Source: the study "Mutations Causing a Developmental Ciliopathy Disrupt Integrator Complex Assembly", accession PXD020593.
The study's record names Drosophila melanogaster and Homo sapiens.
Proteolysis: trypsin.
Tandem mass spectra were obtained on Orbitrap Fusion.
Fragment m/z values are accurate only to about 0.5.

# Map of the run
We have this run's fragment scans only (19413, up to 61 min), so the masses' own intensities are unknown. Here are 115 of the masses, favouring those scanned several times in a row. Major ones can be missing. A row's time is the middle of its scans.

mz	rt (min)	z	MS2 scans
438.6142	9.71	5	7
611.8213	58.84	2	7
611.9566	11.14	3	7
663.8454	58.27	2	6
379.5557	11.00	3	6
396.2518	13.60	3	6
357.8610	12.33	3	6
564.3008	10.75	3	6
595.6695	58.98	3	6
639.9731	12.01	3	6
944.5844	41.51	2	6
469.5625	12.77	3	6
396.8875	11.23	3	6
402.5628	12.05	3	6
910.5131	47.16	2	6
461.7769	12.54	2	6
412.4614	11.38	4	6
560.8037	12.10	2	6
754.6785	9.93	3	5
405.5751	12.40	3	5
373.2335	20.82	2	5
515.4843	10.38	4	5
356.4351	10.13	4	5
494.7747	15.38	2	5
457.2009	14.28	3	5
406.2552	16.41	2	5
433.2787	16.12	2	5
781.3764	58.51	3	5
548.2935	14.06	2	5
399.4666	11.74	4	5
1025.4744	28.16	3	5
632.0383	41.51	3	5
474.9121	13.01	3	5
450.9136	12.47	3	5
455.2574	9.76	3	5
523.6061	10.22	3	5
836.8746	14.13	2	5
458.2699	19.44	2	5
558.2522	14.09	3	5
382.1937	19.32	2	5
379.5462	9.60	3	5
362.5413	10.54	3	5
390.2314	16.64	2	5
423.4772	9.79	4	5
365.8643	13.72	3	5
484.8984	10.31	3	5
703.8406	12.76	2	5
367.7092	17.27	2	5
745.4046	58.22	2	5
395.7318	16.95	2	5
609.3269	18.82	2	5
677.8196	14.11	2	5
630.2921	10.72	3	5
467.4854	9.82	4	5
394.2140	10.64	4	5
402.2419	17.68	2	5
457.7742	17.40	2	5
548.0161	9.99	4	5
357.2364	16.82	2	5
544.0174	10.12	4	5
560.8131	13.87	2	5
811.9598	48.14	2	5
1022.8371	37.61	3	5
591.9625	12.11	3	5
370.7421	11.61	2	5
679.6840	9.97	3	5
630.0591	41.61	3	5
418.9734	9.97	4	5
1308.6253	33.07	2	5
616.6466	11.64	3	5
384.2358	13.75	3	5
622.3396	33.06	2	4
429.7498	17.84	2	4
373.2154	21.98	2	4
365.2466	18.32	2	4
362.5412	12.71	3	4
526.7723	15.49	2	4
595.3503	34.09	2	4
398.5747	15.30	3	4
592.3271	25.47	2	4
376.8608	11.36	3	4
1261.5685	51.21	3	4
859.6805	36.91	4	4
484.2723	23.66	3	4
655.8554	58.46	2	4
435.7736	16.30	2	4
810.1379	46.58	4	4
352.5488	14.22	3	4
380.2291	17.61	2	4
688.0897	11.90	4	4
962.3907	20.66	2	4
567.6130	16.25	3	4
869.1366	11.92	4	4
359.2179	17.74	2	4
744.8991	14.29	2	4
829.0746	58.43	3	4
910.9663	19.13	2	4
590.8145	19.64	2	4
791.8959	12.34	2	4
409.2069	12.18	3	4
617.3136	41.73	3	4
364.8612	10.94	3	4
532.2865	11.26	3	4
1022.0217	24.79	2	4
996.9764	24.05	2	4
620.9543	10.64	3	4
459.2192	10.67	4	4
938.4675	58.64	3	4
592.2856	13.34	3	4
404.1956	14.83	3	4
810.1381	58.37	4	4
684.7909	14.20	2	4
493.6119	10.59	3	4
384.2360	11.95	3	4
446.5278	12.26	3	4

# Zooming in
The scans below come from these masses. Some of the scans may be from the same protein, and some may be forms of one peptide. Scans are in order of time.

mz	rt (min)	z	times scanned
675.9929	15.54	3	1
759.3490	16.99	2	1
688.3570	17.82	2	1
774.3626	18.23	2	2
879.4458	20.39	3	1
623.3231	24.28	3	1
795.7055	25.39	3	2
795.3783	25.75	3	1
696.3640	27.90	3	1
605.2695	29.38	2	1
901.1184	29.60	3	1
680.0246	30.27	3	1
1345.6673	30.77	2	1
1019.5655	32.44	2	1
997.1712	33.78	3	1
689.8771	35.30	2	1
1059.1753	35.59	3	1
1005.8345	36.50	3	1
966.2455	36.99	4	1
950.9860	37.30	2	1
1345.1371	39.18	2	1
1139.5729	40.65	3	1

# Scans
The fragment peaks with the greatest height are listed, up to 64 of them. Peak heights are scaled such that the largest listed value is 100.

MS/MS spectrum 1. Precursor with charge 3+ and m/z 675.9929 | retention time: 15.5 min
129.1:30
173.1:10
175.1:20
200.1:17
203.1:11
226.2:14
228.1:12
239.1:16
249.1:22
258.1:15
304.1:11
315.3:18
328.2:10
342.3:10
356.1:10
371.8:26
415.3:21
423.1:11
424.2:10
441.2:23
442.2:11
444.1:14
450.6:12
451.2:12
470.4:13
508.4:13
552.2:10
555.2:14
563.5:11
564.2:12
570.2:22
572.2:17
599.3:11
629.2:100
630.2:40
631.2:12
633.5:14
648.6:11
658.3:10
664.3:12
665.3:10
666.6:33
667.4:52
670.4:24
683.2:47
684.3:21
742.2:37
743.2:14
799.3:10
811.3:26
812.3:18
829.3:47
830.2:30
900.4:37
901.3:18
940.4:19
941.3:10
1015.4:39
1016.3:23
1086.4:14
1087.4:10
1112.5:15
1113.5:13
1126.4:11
Peak identities:
* 175.1 = y1 +R
* 304.1 = y2 +E
* 441.2 = y3 +H
* 572.2 = y4 +M
* 629.2 = y5 +G
* 315.3 = y5++
* 742.2 = y6 +L
* 371.8 = y6++
* 829.3 = y7 +S
* 415.3 = y7++
* 900.4 = y8 +A
* 1015.4 = y9 +D
* 508.4 = y9++
* 1086.4 = y10 +A
* 570.2 = b5
* 683.2 = b6 +I
* 342.3 = b6++
* 940.4 = b8 +QE
* 1126.4 = b10 +AD
* 226.2 = b2 or b4-H2O++
* 599.3 = b11++ or y11-H2O++
* 811.3 = b7 or y7-H2O
* 630.2 = y5 13C
* 684.3 = b6 13C
* 743.2 = y6 13C
* 830.2 = y7 13C
* 901.3 = y8 13C
* 941.3 = b8 13C
* 1016.3 = y9 13C
* 1087.4 = y10 13C
Top hit: KPENTIQEADASLGMHER (99%)
Protein: Rho GTPase-activating protein Graf (Graf, X2JDY8)

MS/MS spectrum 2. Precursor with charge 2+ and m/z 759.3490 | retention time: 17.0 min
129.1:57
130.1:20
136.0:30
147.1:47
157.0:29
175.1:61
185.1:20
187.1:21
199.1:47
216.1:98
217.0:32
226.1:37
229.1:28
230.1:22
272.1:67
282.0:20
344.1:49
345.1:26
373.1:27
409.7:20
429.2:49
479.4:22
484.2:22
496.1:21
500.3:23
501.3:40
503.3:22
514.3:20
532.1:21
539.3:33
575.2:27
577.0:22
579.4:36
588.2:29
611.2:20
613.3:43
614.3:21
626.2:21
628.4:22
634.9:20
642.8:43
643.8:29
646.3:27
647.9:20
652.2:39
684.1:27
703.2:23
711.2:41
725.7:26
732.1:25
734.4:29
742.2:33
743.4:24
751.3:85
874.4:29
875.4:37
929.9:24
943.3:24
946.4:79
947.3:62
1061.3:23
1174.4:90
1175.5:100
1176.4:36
Peak identities:
* 175.1 = y1 +R
* 532.1 = y4 +ELD
* 946.4 = y8
* 539.3 = y9++ +M
* 1174.4 = y10 +P
* 588.2 = y10++
* 216.1 = b2 +SQ
* 344.1 = b3 +Q
* 157.0 = y1-H2O
* 652.2 = y11++ or b6-NH3
* 751.3 = parent-NH3++
Top hit: SQQPMPTTDELDR (99%)
Protein: Formin-like protein (Frl, Q9VUC6)

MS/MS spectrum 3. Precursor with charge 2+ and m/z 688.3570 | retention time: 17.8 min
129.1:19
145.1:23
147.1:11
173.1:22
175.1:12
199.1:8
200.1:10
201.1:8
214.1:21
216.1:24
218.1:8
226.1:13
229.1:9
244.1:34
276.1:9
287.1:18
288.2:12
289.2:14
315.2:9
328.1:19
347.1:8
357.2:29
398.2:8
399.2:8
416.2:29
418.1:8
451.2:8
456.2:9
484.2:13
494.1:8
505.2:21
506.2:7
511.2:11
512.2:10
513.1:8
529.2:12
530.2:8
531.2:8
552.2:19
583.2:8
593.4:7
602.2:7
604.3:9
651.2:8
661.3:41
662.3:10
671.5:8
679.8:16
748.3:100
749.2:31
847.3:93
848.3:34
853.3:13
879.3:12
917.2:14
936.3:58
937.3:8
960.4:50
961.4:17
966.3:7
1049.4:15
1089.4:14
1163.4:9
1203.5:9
Peak identities:
* 147.1 = y1 +K
* 218.1 = y2 +A
* 289.2 = y3 +A
* 418.1 = y4 +E
* 505.2 = y5 +S
* 604.3 = y6 +V
* 661.3 = y7 +G
* 748.3 = y8 +S
* 847.3 = y9 +V
* 960.4 = y10 +L
* 1089.4 = y11 +E
* 1203.5 = y12 +N
* 602.2 = y12++
* 173.1 = b2 +TA
* 287.1 = b3 +N
* 416.2 = b4 +E
* 529.2 = b5 +L
* 129.1 = y1-H2O
* 200.1 = y2-H2O
* 593.4 = y12-H2O++
* 398.2 = b4-H2O
* 511.2 = b5-H2O
* 145.1 = a2
* 506.2 = y5 13C
* 662.3 = y7 13C
* 749.2 = y8 13C
* 848.3 = y9 13C
* 961.4 = y10 13C
Top hit: TANELVSGVSEAAK (99%)
Protein: RE57643p (CG3361, Q494L8)

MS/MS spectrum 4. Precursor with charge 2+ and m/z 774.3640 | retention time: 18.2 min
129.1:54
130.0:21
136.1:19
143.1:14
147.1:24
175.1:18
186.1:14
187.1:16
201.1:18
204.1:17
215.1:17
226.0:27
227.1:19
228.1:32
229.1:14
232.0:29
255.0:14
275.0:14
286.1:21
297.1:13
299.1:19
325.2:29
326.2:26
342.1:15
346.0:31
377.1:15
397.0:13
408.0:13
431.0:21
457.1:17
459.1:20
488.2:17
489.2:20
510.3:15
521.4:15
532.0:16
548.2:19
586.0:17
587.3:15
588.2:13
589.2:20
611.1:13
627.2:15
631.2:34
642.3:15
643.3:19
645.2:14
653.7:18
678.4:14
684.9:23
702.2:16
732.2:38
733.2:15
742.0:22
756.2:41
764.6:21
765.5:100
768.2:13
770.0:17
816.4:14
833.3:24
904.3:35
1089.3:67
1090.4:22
Peak identities:
* 147.1 = y1 +K
* 377.1 = y3 +MV
* 732.2 = y6 +PEE
* 833.3 = y7 +T
* 904.3 = y8 +A
* 1089.3 = y10 +GQ
* 232.0 = b2 +AC[Carbamidomethyl]
* 346.0 = b3 +N
* 459.1 = b4 +L
* 129.1 = y1-H2O
* 228.1 = y2-H2O
* 627.2 = b6-NH3
* 431.0 = a4
* 765.5 = parent-H2O++
* 733.2 = y6 13C
* 1090.4 = y10 13C
Top hit: AC[Carbamidomethyl]NLGQATPEEMVK (99%)
Protein: DNA-directed RNA polymerase I subunit RPA2 (Polr1B, P20028)

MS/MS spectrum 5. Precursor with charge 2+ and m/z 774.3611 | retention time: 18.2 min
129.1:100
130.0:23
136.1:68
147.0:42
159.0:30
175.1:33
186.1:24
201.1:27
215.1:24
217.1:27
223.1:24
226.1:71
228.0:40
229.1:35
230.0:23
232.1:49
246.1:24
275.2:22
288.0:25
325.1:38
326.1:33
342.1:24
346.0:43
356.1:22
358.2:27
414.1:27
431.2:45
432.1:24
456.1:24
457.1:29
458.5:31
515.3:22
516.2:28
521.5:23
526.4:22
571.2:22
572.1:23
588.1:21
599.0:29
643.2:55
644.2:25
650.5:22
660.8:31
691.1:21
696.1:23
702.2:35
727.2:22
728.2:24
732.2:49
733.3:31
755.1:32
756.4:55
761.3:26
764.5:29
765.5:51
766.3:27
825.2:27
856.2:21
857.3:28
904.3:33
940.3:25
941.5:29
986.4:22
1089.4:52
Same precursor as scan 4 and at about the same time. Shared peaks include that scan's b2, b3, y1, y6, y8 and y10.
Peak identities:
* 147.0 = y1 +K
* 246.1 = y2 +V
* 732.2 = y6
* 904.3 = y8 +AT
* 1089.4 = y10 +GQ
* 232.1 = b2 +AC[Carbamidomethyl]
* 346.0 = b3 +N
* 516.2 = b5 +LG
* 644.2 = b6 +Q
* 129.1 = y1-H2O
* 228.0 = y2-H2O
* 765.5 = parent-H2O++
Top hit: AC[Carbamidomethyl]NLGQATPEEMVK (99%)
Protein: DNA-directed RNA polymerase I subunit RPA2 (Polr1B, P20028)

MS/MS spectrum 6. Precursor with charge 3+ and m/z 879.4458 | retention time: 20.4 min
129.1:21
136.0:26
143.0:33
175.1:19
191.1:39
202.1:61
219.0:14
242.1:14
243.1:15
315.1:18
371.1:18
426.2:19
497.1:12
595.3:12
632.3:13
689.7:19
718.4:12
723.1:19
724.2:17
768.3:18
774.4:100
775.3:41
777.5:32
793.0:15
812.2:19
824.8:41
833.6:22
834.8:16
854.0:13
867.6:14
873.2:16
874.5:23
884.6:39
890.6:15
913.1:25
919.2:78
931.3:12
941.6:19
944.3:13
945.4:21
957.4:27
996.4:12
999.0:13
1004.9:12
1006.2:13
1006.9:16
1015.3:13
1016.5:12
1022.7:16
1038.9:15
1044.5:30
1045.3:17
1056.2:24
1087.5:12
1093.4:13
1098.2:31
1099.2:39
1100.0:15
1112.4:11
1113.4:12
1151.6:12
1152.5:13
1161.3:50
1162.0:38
Peak identities:
* 175.1 = y1 +R
* 884.6 = y12
* 941.6 = y13 +G
* 1112.4 = y16 +GGG
* 913.1 = y26++
* 243.1 = b2 +EL
* 371.1 = b3 +Q
* 689.7 = b27+++
* 426.2 = y5-NH3
* 718.4 = b17-H2O++
Top hit: ELQKGKGAAAAAAASGAAGGGGGGAGAGAPGGGR (60%)
Protein: Integrator complex subunit 3 (INTS3, Q68E01, Homo sapiens), if the peptide is right

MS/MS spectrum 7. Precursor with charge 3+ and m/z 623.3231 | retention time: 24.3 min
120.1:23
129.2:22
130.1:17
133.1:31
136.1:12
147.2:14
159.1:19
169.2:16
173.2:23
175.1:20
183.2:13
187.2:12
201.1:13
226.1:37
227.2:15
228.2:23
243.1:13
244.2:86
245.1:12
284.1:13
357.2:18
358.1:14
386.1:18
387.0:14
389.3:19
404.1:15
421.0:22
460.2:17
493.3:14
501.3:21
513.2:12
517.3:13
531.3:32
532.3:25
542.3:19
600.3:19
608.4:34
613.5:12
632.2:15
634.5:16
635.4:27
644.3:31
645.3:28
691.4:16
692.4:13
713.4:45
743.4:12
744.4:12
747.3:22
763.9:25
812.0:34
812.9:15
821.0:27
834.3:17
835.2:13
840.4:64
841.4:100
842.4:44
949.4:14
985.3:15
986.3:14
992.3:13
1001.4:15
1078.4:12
Peak identities:
* 147.2 = y1 +K
* 244.2 = y2 +P
* 357.2 = y3 +L
* 513.2 = y5 +GV
* 600.3 = y6 +S
* 747.3 = y7 +F
* 949.4 = y9 +SD
* 1078.4 = y10 +E
* 608.4 = y11++ +H
* 713.4 = y13++ +PL
* 763.9 = y14++ +T
* 821.0 = y15++ +N
* 228.2 = b3 +GGL
* 460.2 = b9++
* 129.2 = y1-H2O
* 226.1 = y2-H2O
* 812.0 = y15-H2O++
* 120.1 = immonium F
Top hit: GGLNTPLHESDFSGVLPK (99%)
Protein: Cell division cycle 5, isoform A (Cdc5, Q9W0R0)

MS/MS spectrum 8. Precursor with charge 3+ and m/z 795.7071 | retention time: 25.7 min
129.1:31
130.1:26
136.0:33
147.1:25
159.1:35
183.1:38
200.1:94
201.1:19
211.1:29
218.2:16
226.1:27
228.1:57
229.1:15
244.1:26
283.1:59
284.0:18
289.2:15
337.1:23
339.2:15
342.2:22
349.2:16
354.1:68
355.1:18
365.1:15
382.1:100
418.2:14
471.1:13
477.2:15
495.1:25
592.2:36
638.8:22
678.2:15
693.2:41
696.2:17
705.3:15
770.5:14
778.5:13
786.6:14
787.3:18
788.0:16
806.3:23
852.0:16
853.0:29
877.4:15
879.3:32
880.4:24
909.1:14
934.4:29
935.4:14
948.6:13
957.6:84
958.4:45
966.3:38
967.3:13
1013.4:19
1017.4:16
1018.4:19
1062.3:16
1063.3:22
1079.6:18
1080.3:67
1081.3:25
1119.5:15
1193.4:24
Peak identities:
* 147.1 = y1 +K
* 218.2 = y2 +A
* 289.2 = y3 +A
* 418.2 = y4 +E
* 678.2 = y6 +FI
* 1017.4 = y9 +HSD
* 787.3 = y13++
* 853.0 = y14++ +M
* 958.4 = y16++ +PL
* 1079.6 = y18++ +NE
* 228.1 = b2 +NL
* 342.2 = b3 +N
* 471.1 = b4 +E
* 129.1 = y1-H2O
* 211.1 = b2-NH3
* 200.1 = a2 or y2-H2O
* 136.0 = immonium Y
Top hit: NLNEPLMTYQ[Deamidated]YHSDFIEAAK (80%)
Protein: Rho GTPase-activating protein Graf (Graf, X2JDY8), if the peptide is right

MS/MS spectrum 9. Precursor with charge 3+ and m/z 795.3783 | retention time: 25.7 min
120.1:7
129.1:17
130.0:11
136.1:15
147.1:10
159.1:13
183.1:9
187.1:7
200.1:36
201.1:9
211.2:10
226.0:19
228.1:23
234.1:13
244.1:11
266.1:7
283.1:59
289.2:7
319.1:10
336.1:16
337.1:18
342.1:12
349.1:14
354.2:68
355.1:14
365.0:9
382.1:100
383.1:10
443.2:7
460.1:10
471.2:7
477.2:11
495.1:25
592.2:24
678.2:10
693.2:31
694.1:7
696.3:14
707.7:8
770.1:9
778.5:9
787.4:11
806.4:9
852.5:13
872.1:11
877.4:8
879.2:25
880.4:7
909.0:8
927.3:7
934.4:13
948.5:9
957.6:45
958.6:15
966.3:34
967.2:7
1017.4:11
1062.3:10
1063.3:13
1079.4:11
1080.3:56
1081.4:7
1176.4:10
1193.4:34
Peak identities:
* 147.1 = y1 +K
* 289.2 = y3 +AA
* 266.1 = y5++ +IE
* 678.2 = y6 +F
* 1017.4 = y9 +HSD
* 852.5 = y14++
* 909.0 = y15++ +L
* 957.6 = y16++ +P
* 1079.4 = y18++ +NE
* 228.1 = b2 +NL
* 342.1 = b3 +N
* 471.2 = b4 +E
* 927.3 = b15++
* 129.1 = y1-H2O
* 211.2 = b2-NH3
* 443.2 = a4
* 200.1 = a2 or y2-H2O
* 120.1 = immonium F
* 136.1 = immonium Y
Top hit: NLNEPLMTYQYHSDFIEAAK (99%)
Protein: Rho GTPase-activating protein Graf (Graf, X2JDY8)

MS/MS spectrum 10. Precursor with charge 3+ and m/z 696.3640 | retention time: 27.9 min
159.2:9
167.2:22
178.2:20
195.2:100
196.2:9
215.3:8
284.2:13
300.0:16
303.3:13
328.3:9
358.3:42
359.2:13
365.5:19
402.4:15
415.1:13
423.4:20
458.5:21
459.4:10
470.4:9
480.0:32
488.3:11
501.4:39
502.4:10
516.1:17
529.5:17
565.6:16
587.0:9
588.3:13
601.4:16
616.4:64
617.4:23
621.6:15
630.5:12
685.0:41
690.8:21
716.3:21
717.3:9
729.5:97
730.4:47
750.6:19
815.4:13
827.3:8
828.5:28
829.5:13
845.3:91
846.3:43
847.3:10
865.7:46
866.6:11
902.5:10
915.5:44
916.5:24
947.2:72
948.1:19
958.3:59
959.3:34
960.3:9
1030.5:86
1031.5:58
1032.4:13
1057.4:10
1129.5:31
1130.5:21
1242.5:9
Peak identities:
* 303.3 = y2 +RK
* 402.4 = y3 +V
* 501.4 = y4 +V
* 616.4 = y5 +D
* 729.5 = y6 +L
* 365.5 = y6++
* 828.5 = y7 +V
* 915.5 = y8 +S
* 1030.5 = y9 +D
* 516.1 = y9++
* 1129.5 = y10 +V
* 565.6 = y10++
* 750.6 = y14++
* 815.4 = y15++ +E
* 865.7 = y16++ +T
* 947.2 = y17++ +Y
* 195.2 = b2 +GH
* 358.3 = b3 +Y
* 588.3 = b5 +TE
* 716.3 = b7 +GA
* 845.3 = b8 +E
* 423.4 = b8++
* 958.3 = b9 +L
* 480.0 = b9++
* 1057.4 = b10 +V
* 529.5 = b10++
* 587.0 = b11++ +D
* 630.5 = b12++ +S
* 827.3 = b8-H2O
* 167.2 = a2
* 415.1 = y11+++ or y7++
* 359.2 = b3 13C
* 502.4 = y4 13C
* 617.4 = y5 13C
* 717.3 = b7 13C
* 730.4 = y6 13C
* 829.5 = y7 13C
* 846.3 = b8 13C
* 916.5 = y8 13C
* 959.3 = b9 13C
* 1031.5 = y9 13C
* 1130.5 = y10 13C
Top hit: GHYTEGAELVDSVLDVVRK (99%)
Protein: Tubulin beta-1 chain (betaTub56D, Q24560) (or a close relative)

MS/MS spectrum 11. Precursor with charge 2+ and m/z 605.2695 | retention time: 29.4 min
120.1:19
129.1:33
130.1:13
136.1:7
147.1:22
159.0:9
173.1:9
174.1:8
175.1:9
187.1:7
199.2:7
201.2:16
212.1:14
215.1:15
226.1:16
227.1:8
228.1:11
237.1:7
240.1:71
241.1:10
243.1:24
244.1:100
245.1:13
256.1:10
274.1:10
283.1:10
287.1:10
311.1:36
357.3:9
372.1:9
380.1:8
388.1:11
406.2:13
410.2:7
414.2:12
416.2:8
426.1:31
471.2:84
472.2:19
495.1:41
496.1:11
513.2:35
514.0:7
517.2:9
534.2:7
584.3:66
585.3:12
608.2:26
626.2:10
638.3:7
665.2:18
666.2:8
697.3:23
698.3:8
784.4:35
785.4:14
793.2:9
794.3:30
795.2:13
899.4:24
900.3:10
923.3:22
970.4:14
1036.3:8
Peak identities:
* 147.1 = y1 +K
* 406.2 = y3 +QM
* 534.2 = y4 +Q
* 665.2 = y5 +M
* 794.3 = y6 +E
* 923.3 = y7 +E
* 1036.3 = y8 +L
* 287.1 = b2 +[Acetyl]-ML
* 416.2 = b3 +E
* 129.1 = y1-H2O
* 388.1 = a3 or y3-H2O
* 517.2 = y4-NH3 or a4
* 666.2 = y5 13C
* 795.2 = y6 13C
Top hit: [Acetyl]-MLEEMQQMK (90%)
Protein: DNA-directed RNA polymerase I subunit RPA2 (Polr1B, P20028)

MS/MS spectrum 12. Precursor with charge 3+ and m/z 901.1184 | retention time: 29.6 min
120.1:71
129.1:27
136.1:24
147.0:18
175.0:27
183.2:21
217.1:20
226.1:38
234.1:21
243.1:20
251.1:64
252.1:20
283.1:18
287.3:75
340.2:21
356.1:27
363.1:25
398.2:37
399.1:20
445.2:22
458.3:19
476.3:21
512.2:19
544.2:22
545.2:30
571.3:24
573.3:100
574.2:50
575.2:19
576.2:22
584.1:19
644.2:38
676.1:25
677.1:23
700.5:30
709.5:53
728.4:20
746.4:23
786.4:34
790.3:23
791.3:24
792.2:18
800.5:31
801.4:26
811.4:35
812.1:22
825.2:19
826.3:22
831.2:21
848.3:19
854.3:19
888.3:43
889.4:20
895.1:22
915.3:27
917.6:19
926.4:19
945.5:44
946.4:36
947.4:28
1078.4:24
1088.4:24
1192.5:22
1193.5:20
Peak identities:
* 175.0 = y1 +R
* 458.3 = y4 +AIV
* 571.3 = y5 +I
* 800.5 = y7 +ND
* 915.3 = y8 +D
* 1078.4 = y9 +Y
* 1192.5 = y10 +N
* 709.5 = y12++ +PQ
* 848.3 = y14++ +YN
* 512.2 = b5-NH3
* 746.4 = b13-H2O++
* 895.1 = parent-H2O+++
* 136.1 = immonium Y
* 1193.5 = y10 13C
Top hit: IANMVLHIDYNPQNYDNDIAIVR (90%)
Protein: Phenoloxidase-activating factor 2 (Dmel\CG9372, Q9VW19)

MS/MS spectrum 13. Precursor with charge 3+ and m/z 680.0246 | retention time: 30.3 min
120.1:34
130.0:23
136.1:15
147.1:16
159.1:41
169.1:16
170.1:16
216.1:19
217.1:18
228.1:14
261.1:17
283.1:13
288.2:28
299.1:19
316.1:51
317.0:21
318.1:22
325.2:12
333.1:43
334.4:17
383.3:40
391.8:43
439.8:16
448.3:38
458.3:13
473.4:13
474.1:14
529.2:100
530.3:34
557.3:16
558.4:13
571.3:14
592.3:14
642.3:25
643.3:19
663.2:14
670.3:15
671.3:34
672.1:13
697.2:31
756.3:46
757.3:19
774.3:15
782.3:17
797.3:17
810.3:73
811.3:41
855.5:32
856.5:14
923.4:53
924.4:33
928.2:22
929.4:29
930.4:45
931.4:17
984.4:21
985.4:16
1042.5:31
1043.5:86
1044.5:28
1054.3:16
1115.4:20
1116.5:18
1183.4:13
Peak identities:
* 147.1 = y1 +K
* 333.1 = y2 +W
* 529.2 = y4 +PV
* 642.3 = y5 +L
* 756.3 = y6 +N
* 855.5 = y7 +V
* 984.4 = y8 +E
* 1115.4 = y9 +M
* 671.3 = y11++ +IL
* 697.2 = b7
* 810.3 = b8 +I
* 923.4 = b9 +L
* 1054.3 = b10 +M
* 1183.4 = b11 +E
* 592.3 = b11++
* 130.0 = y1-NH3
* 316.1 = y2-NH3
* 782.3 = a8
* 120.1 = immonium F
* 159.1 = immonium W
* 530.3 = y4 13C
* 757.3 = y6 13C
* 811.3 = b8 13C
* 856.5 = y7 13C
* 924.4 = b9 13C
* 985.4 = y8 13C
* 1116.5 = y9 13C
Top hit: FGGPHSNILMEVNLPVWK (99%)
Protein: Phenoloxidase-activating factor 2 (Dmel\CG9372, Q9VW19)

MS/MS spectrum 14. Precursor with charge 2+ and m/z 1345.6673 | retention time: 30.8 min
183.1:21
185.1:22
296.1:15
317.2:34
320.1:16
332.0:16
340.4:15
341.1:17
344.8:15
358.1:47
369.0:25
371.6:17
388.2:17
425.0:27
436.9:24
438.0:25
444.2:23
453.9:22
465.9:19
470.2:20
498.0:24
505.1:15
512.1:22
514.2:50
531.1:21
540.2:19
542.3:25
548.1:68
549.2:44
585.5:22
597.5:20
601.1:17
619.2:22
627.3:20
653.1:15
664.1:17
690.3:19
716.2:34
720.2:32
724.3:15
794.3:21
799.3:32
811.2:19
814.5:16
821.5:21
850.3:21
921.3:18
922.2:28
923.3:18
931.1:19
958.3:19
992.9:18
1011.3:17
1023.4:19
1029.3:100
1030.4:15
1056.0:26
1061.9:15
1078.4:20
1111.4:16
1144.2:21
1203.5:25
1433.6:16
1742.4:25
Peak identities:
* 548.1 = y4
* 619.2 = y5 +A
* 720.2 = y6 +T
* 821.5 = y7 +T
* 922.2 = y8 +T
* 1433.6 = y13
* 931.1 = y17++
* 185.1 = b2 +AL
* 542.3 = b5 +EDL
* 958.3 = b9
* 1029.3 = b10 +A
* 320.1 = y2-H2O
* 531.1 = y4-NH3
* 601.1 = y5-H2O
* 1203.5 = y11-H2O
* 296.1 = b3-H2O
* 653.1 = b6-H2O
* 811.2 = b8-H2O
* 1011.3 = b10-H2O
* 514.2 = a5
* 923.3 = y8 13C
* 1030.4 = b10 13C
Top hit: ALEDLESAEAINPDEAVTTTAPLYR isolated at M+1 (90%)
Protein: Tumor suppressor protein 101 (TSG101, Q9VVA7)

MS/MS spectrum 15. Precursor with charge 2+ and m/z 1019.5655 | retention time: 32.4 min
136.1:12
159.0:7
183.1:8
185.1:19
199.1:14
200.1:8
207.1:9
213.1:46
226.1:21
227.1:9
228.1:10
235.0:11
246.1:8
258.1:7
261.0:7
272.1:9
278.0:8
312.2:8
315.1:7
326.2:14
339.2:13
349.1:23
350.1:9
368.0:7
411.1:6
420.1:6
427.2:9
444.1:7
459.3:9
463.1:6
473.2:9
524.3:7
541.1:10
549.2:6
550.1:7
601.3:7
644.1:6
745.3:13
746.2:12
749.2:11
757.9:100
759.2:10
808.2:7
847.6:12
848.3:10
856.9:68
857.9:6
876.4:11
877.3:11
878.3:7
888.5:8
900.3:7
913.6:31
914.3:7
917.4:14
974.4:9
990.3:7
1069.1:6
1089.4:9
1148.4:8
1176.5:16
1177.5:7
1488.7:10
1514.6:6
Peak identities:
* 246.1 = y2 +VK
* 473.2 = y4 +QV
* 601.3 = y5 +Q
* 974.4 = y8 +MEL
* 1089.4 = y9 +D
* 1176.5 = y10 +S
* 1514.6 = y13 +PQI
* 757.9 = y13++
* 808.2 = y14++ +T
* 856.9 = y15++ +P
* 913.6 = y16++ +L
* 213.1 = b2 +LV
* 326.2 = b3 +L
* 524.3 = b5 +PT
* 749.2 = b7 +PQ
* 228.1 = y2-H2O
* 185.1 = a2
Top hit: LVLPTPQISDMELQQVVK (99%)
Protein: Cell division cycle 5, isoform A (Cdc5, Q9W0R0)

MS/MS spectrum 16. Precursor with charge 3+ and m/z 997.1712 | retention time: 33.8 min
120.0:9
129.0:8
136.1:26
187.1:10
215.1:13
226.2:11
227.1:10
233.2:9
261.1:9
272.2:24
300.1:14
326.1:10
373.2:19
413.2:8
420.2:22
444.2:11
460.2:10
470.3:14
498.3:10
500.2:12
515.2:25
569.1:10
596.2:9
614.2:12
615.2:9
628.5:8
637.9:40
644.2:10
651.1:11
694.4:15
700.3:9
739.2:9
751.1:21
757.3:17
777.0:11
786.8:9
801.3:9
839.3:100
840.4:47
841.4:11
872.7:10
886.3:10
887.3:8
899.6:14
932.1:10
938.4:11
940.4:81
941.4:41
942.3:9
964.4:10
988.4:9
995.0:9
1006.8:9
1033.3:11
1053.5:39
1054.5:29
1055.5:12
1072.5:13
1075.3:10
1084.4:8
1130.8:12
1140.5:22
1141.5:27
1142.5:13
Peak identities:
* 272.2 = y2 +PR
* 373.2 = y3 +T
* 187.1 = y3++
* 444.2 = y4 +A
* 515.2 = y5 +A
* 614.2 = y6 +V
* 839.3 = y8 +PQ
* 420.2 = y8++
* 940.4 = y9 +T
* 1053.5 = y10 +I
* 1140.5 = y11 +S
* 500.2 = b5
* 644.2 = b7 +SG
* 757.3 = b8 +I
* 886.3 = b9 +E
* 637.9 = b13++
* 694.4 = b14++ +L
* 751.1 = b15++ +L
* 786.8 = b16++ +A
* 569.1 = b6-H2O
* 215.1 = a2
* 136.1 = immonium Y
* 840.4 = y8 13C
* 941.4 = y9 13C
* 1054.5 = y10 13C
Top hit: EIAGESGIETTDALLADYSITPQVAATPR (90%)
Protein: Cell division cycle 5, isoform A (Cdc5, Q9W0R0)

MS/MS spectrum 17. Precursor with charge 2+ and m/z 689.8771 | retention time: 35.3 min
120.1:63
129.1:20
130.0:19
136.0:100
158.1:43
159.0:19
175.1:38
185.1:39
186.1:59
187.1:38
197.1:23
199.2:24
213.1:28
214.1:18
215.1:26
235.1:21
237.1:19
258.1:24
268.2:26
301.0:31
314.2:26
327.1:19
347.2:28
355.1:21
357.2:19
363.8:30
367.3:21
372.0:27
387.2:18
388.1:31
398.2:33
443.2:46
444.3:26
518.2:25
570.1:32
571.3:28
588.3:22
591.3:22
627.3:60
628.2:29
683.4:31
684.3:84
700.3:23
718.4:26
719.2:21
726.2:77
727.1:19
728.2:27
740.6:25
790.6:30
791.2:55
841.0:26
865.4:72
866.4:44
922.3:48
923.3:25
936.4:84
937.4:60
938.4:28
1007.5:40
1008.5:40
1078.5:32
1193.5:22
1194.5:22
Peak identities:
* 175.1 = y1 +R
* 387.2 = y3 +IV
* 571.3 = y5 +AL
* 718.4 = y6 +F
* 865.4 = y7 +F
* 936.4 = y8 +A
* 1007.5 = y9 +A
* 1078.5 = y10 +A
* 1193.5 = y11 +D
* 186.1 = b2 +NA
* 301.0 = b3 +D
* 372.0 = b4 +A
* 443.2 = b5 +A
* 588.3 = y11-H2O++
* 355.1 = b4-NH3
* 158.1 = a2
* 120.1 = immonium F
* 866.4 = y7 13C
* 937.4 = y8 13C
Top hit: NADAAAFFALIVR (99%)
Protein: Formin-like protein (Frl, Q9VUC6)

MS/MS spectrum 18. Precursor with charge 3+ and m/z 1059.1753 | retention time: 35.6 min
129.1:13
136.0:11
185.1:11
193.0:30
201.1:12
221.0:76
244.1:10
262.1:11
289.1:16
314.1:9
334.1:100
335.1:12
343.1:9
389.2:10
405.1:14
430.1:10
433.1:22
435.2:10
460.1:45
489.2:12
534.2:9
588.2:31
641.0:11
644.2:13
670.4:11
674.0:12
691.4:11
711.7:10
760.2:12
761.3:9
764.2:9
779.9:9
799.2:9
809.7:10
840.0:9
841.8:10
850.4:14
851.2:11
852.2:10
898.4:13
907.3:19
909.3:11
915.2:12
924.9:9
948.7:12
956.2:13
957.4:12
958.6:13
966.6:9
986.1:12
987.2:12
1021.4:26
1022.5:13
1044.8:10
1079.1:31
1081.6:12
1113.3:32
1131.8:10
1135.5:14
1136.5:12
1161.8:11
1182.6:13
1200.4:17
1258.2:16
Peak identities:
* 460.1 = y4
* 588.2 = y5 +K
* 760.2 = y7 +GD
* 850.4 = y14++
* 957.4 = y16++ +TL
* 1079.1 = y18++ +DQ
* 1135.5 = y19++ +L
* 221.0 = b2 +GY
* 334.1 = b3 +L
* 433.1 = b4 +V
* 534.2 = b5 +T
* 644.2 = b6-H2O
* 193.0 = a2
* 405.1 = a4
* 907.3 = y8 or y15++
* 1021.4 = y17++ or y9-NH3
* 136.0 = immonium Y
Top hit: GYLVTQDELDQTLEQFKEMFGDKPSEK (99%)
Protein: DNA-directed RNA polymerases I, II, and III subunit RPABC1 (Polr2E, Q7JZF5)

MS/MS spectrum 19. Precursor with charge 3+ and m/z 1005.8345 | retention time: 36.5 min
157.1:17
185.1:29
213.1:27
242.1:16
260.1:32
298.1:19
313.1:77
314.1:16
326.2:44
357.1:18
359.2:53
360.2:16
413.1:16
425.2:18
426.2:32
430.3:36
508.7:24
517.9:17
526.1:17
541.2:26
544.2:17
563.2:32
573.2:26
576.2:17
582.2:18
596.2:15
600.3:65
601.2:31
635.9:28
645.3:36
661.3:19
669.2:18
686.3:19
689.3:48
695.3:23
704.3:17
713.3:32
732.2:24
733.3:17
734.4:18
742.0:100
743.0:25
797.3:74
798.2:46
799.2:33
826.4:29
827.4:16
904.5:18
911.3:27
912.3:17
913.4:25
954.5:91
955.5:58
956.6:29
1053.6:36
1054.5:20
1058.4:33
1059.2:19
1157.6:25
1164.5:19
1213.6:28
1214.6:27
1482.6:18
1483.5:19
Peak identities:
* 359.2 = y3 +PSR
* 563.2 = y5 +GF
* 797.3 = y7 +PH
* 911.3 = y8 +N
* 1058.4 = y9 +F
* 1157.6 = y10 +V
* 635.9 = y11++ +I
* 1482.6 = y13 +PD
* 742.0 = y13++
* 695.3 = y19+++
* 1164.5 = y21++ +PF
* 576.2 = b5
* 689.3 = b6 +L
* 517.9 = b9++ +PFT
* 582.2 = b10++ +E
* 157.1 = y1-H2O
* 661.3 = a6 or y18+++
* 360.2 = y3 13C
* 798.2 = y7 13C
* 912.3 = y8 13C
* 1059.2 = y9 13C
* 1483.5 = y13 13C
Top hit: YPAEDLPFTESGLIPDIVFNPHGFPSR (90%)
Protein: DNA-directed RNA polymerase I subunit RPA2 (Polr1B, P20028)

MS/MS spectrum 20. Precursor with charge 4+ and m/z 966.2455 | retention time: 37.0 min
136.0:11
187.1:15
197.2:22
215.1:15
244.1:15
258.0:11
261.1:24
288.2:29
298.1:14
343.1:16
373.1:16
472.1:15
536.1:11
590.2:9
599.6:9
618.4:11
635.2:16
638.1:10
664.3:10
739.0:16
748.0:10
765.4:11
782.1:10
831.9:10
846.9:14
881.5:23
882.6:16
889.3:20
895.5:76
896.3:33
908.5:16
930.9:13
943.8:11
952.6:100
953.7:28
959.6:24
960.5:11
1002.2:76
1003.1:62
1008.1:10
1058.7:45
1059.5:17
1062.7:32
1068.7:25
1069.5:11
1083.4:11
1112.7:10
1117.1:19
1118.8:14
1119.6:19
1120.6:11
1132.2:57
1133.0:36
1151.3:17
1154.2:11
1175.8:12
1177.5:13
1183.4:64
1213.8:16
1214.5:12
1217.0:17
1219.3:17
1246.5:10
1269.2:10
Peak identities:
* 288.2 = y2 +LR
* 881.5 = y15++
* 930.9 = y16++ +V
* 959.6 = y17++ +G
* 1068.7 = y19++ +MS
* 1119.6 = y20++ +T
* 1175.8 = y21++ +L
* 1219.3 = y22++ +S
* 1062.7 = y29+++
* 1117.1 = y30+++ +Y
* 1183.4 = y32+++ +PT
* 215.1 = b2 +LT
* 1154.2 = b32+++
* 1112.7 = y10-H2O
* 197.2 = b2-H2O
* 298.1 = b3-H2O
* 1058.7 = b10-H2O
* 187.1 = a2
* 136.0 = immonium Y
Top hit: LTTPTYGDLNHLVSLTMSGVTTC[Carbamidomethyl]LRFPGQLNADLR (99%)
Protein: Tubulin beta-1 chain (betaTub56D, Q24560)

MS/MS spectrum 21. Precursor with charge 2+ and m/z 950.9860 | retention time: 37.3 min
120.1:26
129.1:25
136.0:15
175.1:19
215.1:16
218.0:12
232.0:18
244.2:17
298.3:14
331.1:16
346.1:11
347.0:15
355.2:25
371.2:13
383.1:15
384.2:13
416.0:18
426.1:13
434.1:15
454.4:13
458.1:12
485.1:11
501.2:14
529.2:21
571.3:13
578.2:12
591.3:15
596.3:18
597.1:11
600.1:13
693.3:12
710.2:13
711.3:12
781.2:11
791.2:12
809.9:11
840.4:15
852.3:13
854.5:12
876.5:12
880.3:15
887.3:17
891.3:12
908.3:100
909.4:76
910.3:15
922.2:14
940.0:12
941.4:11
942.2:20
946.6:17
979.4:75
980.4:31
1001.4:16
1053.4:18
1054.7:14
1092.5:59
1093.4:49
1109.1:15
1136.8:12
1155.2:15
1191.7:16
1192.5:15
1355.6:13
Peak identities:
* 175.1 = y1 +R
* 908.3 = y7
* 979.4 = y8 +A
* 1092.5 = y9 +L
* 1191.7 = y10 +V
* 596.3 = y10++
* 232.0 = b2 +AC[Carbamidomethyl]
* 347.0 = b3 +D
* 434.1 = b4 +S
* 710.2 = b6 +IY
* 922.2 = b8 +VL
* 416.0 = b4-H2O
* 529.2 = b5-H2O
* 791.2 = b7-H2O
* 781.2 = a7
* 120.1 = immonium F
* 136.0 = immonium Y
* 980.4 = y8 13C
* 1093.4 = y9 13C
* 1192.5 = y10 13C
Top hit: AC[Carbamidomethyl]DSIYVLAPLFNYVR (99%)
Protein: Fanconi anemia group D2 protein homolog (Fancd2, Q8MYL1)

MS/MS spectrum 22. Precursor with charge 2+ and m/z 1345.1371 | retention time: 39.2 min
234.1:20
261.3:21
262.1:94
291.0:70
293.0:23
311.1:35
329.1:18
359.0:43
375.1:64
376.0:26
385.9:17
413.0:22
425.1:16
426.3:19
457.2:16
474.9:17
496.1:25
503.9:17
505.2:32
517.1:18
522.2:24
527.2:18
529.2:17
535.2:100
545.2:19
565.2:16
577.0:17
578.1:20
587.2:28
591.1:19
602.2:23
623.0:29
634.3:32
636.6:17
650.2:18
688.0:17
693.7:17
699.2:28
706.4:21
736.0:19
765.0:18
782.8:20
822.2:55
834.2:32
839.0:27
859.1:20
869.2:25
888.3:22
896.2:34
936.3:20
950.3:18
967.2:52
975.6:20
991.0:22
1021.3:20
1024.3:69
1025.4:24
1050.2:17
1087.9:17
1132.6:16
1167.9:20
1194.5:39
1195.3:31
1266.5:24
Peak identities:
* 234.1 = y2 +SK
* 291.0 = y3 +G
* 535.2 = y5 +ML
* 634.3 = y6 +V
* 822.2 = y8 +GM
* 1024.3 = y10 +AM
* 1194.5 = y12 +GI
* 262.1 = b2 +FN
* 375.1 = b3 +L
* 896.2 = b7
* 967.2 = b8 +A
* 936.3 = y9-NH3
* 950.3 = b8-NH3
* 1025.4 = y10 13C
* 1195.3 = y12 13C
Top hit: FNLYQDDAVTGEAAGIAMGMVMLGSK (99%)
Protein: 26S proteasome non-ATPase regulatory subunit 1 (Rpn2, Q9V3P6)

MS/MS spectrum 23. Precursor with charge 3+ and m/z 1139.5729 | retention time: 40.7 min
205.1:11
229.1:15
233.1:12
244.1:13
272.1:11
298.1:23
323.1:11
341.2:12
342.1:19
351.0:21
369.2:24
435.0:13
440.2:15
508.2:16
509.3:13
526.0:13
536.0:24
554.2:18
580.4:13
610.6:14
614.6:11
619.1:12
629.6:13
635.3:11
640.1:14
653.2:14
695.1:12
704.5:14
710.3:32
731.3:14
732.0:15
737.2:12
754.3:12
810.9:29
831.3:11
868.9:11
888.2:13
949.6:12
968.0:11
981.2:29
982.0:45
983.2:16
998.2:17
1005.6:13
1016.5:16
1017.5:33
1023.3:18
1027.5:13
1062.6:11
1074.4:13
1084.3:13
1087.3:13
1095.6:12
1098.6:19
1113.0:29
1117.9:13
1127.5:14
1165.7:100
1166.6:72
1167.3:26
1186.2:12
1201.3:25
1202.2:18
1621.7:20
Peak identities:
* 731.3 = y6
* 1127.5 = y9 +HC[Carbamidomethyl]V
* 810.9 = y14++
* 1017.5 = y18++
* 1165.7 = y21++ +PSI
* 1201.3 = y22++ +A
* 233.1 = b2 +TM
* 554.2 = b5 +TGY
* 653.2 = b6 +V
* 754.3 = b7 +T
* 1016.5 = b9 +DF
* 1621.7 = b30++
* 229.1 = y2-NH3
* 710.3 = y19-H2O+++
* 635.3 = b6-H2O
* 205.1 = a2
* 1087.3 = b10 or b21-H2O++
Top hit: TMTGYVTDFAPSIAPMIPALIVHC[Carbamidomethyl]VNEIEAR (90%)
Protein: Rac GTPase-activating protein 1 (tum, Q9N9Z9)

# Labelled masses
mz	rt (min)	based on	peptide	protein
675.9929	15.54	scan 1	KPENTIQEADASLGMHER	Graf
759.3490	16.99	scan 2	SQQPMPTTDELDR	Frl
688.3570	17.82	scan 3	TANELVSGVSEAAK	RE57643p (Q494L8)
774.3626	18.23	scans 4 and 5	AC[Carbamidomethyl]NLGQATPEEMVK	Polr1B
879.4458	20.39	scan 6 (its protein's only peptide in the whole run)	ELQKGKGAAAAAAASGAAGGGGGGAGAGAPGGGR (uncertain)	INTS3, if the peptide is right (rests on one peptide)
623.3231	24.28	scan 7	GGLNTPLHESDFSGVLPK	Cdc5
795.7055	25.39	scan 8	NLNEPLMTYQ[Deamidated]YHSDFIEAAK (uncertain)	Graf, if the peptide is right
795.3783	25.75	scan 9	NLNEPLMTYQYHSDFIEAAK	Graf
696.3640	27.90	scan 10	GHYTEGAELVDSVLDVVRK	betaTub56D (or a close relative)
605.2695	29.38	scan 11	[Acetyl]-MLEEMQQMK	Polr1B
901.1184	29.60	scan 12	IANMVLHIDYNPQNYDNDIAIVR	Phenoloxidase-activating factor 2 (Q9VW19)
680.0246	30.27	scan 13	FGGPHSNILMEVNLPVWK	Phenoloxidase-activating factor 2 (Q9VW19)
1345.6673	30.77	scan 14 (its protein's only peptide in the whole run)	ALEDLESAEAINPDEAVTTTAPLYR isolated at M+1	TSG101 (rests on one peptide)
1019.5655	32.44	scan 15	LVLPTPQISDMELQQVVK	Cdc5
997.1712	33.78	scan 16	EIAGESGIETTDALLADYSITPQVAATPR	Cdc5
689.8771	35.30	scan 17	NADAAAFFALIVR	Frl
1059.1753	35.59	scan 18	GYLVTQDELDQTLEQFKEMFGDKPSEK	Polr2E
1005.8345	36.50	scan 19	YPAEDLPFTESGLIPDIVFNPHGFPSR	Polr1B
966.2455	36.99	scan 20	LTTPTYGDLNHLVSLTMSGVTTC[Carbamidomethyl]LRFPGQLNADLR	betaTub56D
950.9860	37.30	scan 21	AC[Carbamidomethyl]DSIYVLAPLFNYVR	Fancd2
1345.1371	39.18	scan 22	FNLYQDDAVTGEAAGIAMGMVMLGSK	Rpn2
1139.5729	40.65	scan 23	TMTGYVTDFAPSIAPMIPALIVHC[Carbamidomethyl]VNEIEAR	tum

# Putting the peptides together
- Scans 1 and 9: 2 peptides of Rho GTPase-activating protein Graf (Graf, X2JDY8). These scans cover residues 163-180 and 480-499 of its 1025 residues. Scan 8 may belong here too.
- Scans 2 and 17: 2 peptides of Formin-like protein (Frl, Q9VUC6). These scans cover residues 74-86 and 1045-1057 of its 1183 residues.
- Scans 4, 5, 11 and 19: 3 peptides of DNA-directed RNA polymerase I subunit RPA2 (Polr1B, P20028). These scans cover residues 1-9, 144-157 and 888-914 of its 1129 residues.
- Scans 7, 15 and 16: 3 peptides of Cell division cycle 5, isoform A (Cdc5, Q9W0R0). These scans cover residues 291-308, 318-346 and 374-391 of its 814 residues.
- Scans 10 and 20: 2 peptides of Tubulin beta-1 chain (betaTub56D, Q24560). These scans cover residues 104-122 and 217-251 of its 447 residues. 1 of the peptides could also come from a close relative.
- Scans 12 and 13: 2 peptides of Phenoloxidase-activating factor 2 (Dmel\CG9372, Q9VW19). These scans cover residues 248-270 and 308-325 of its 408 residues.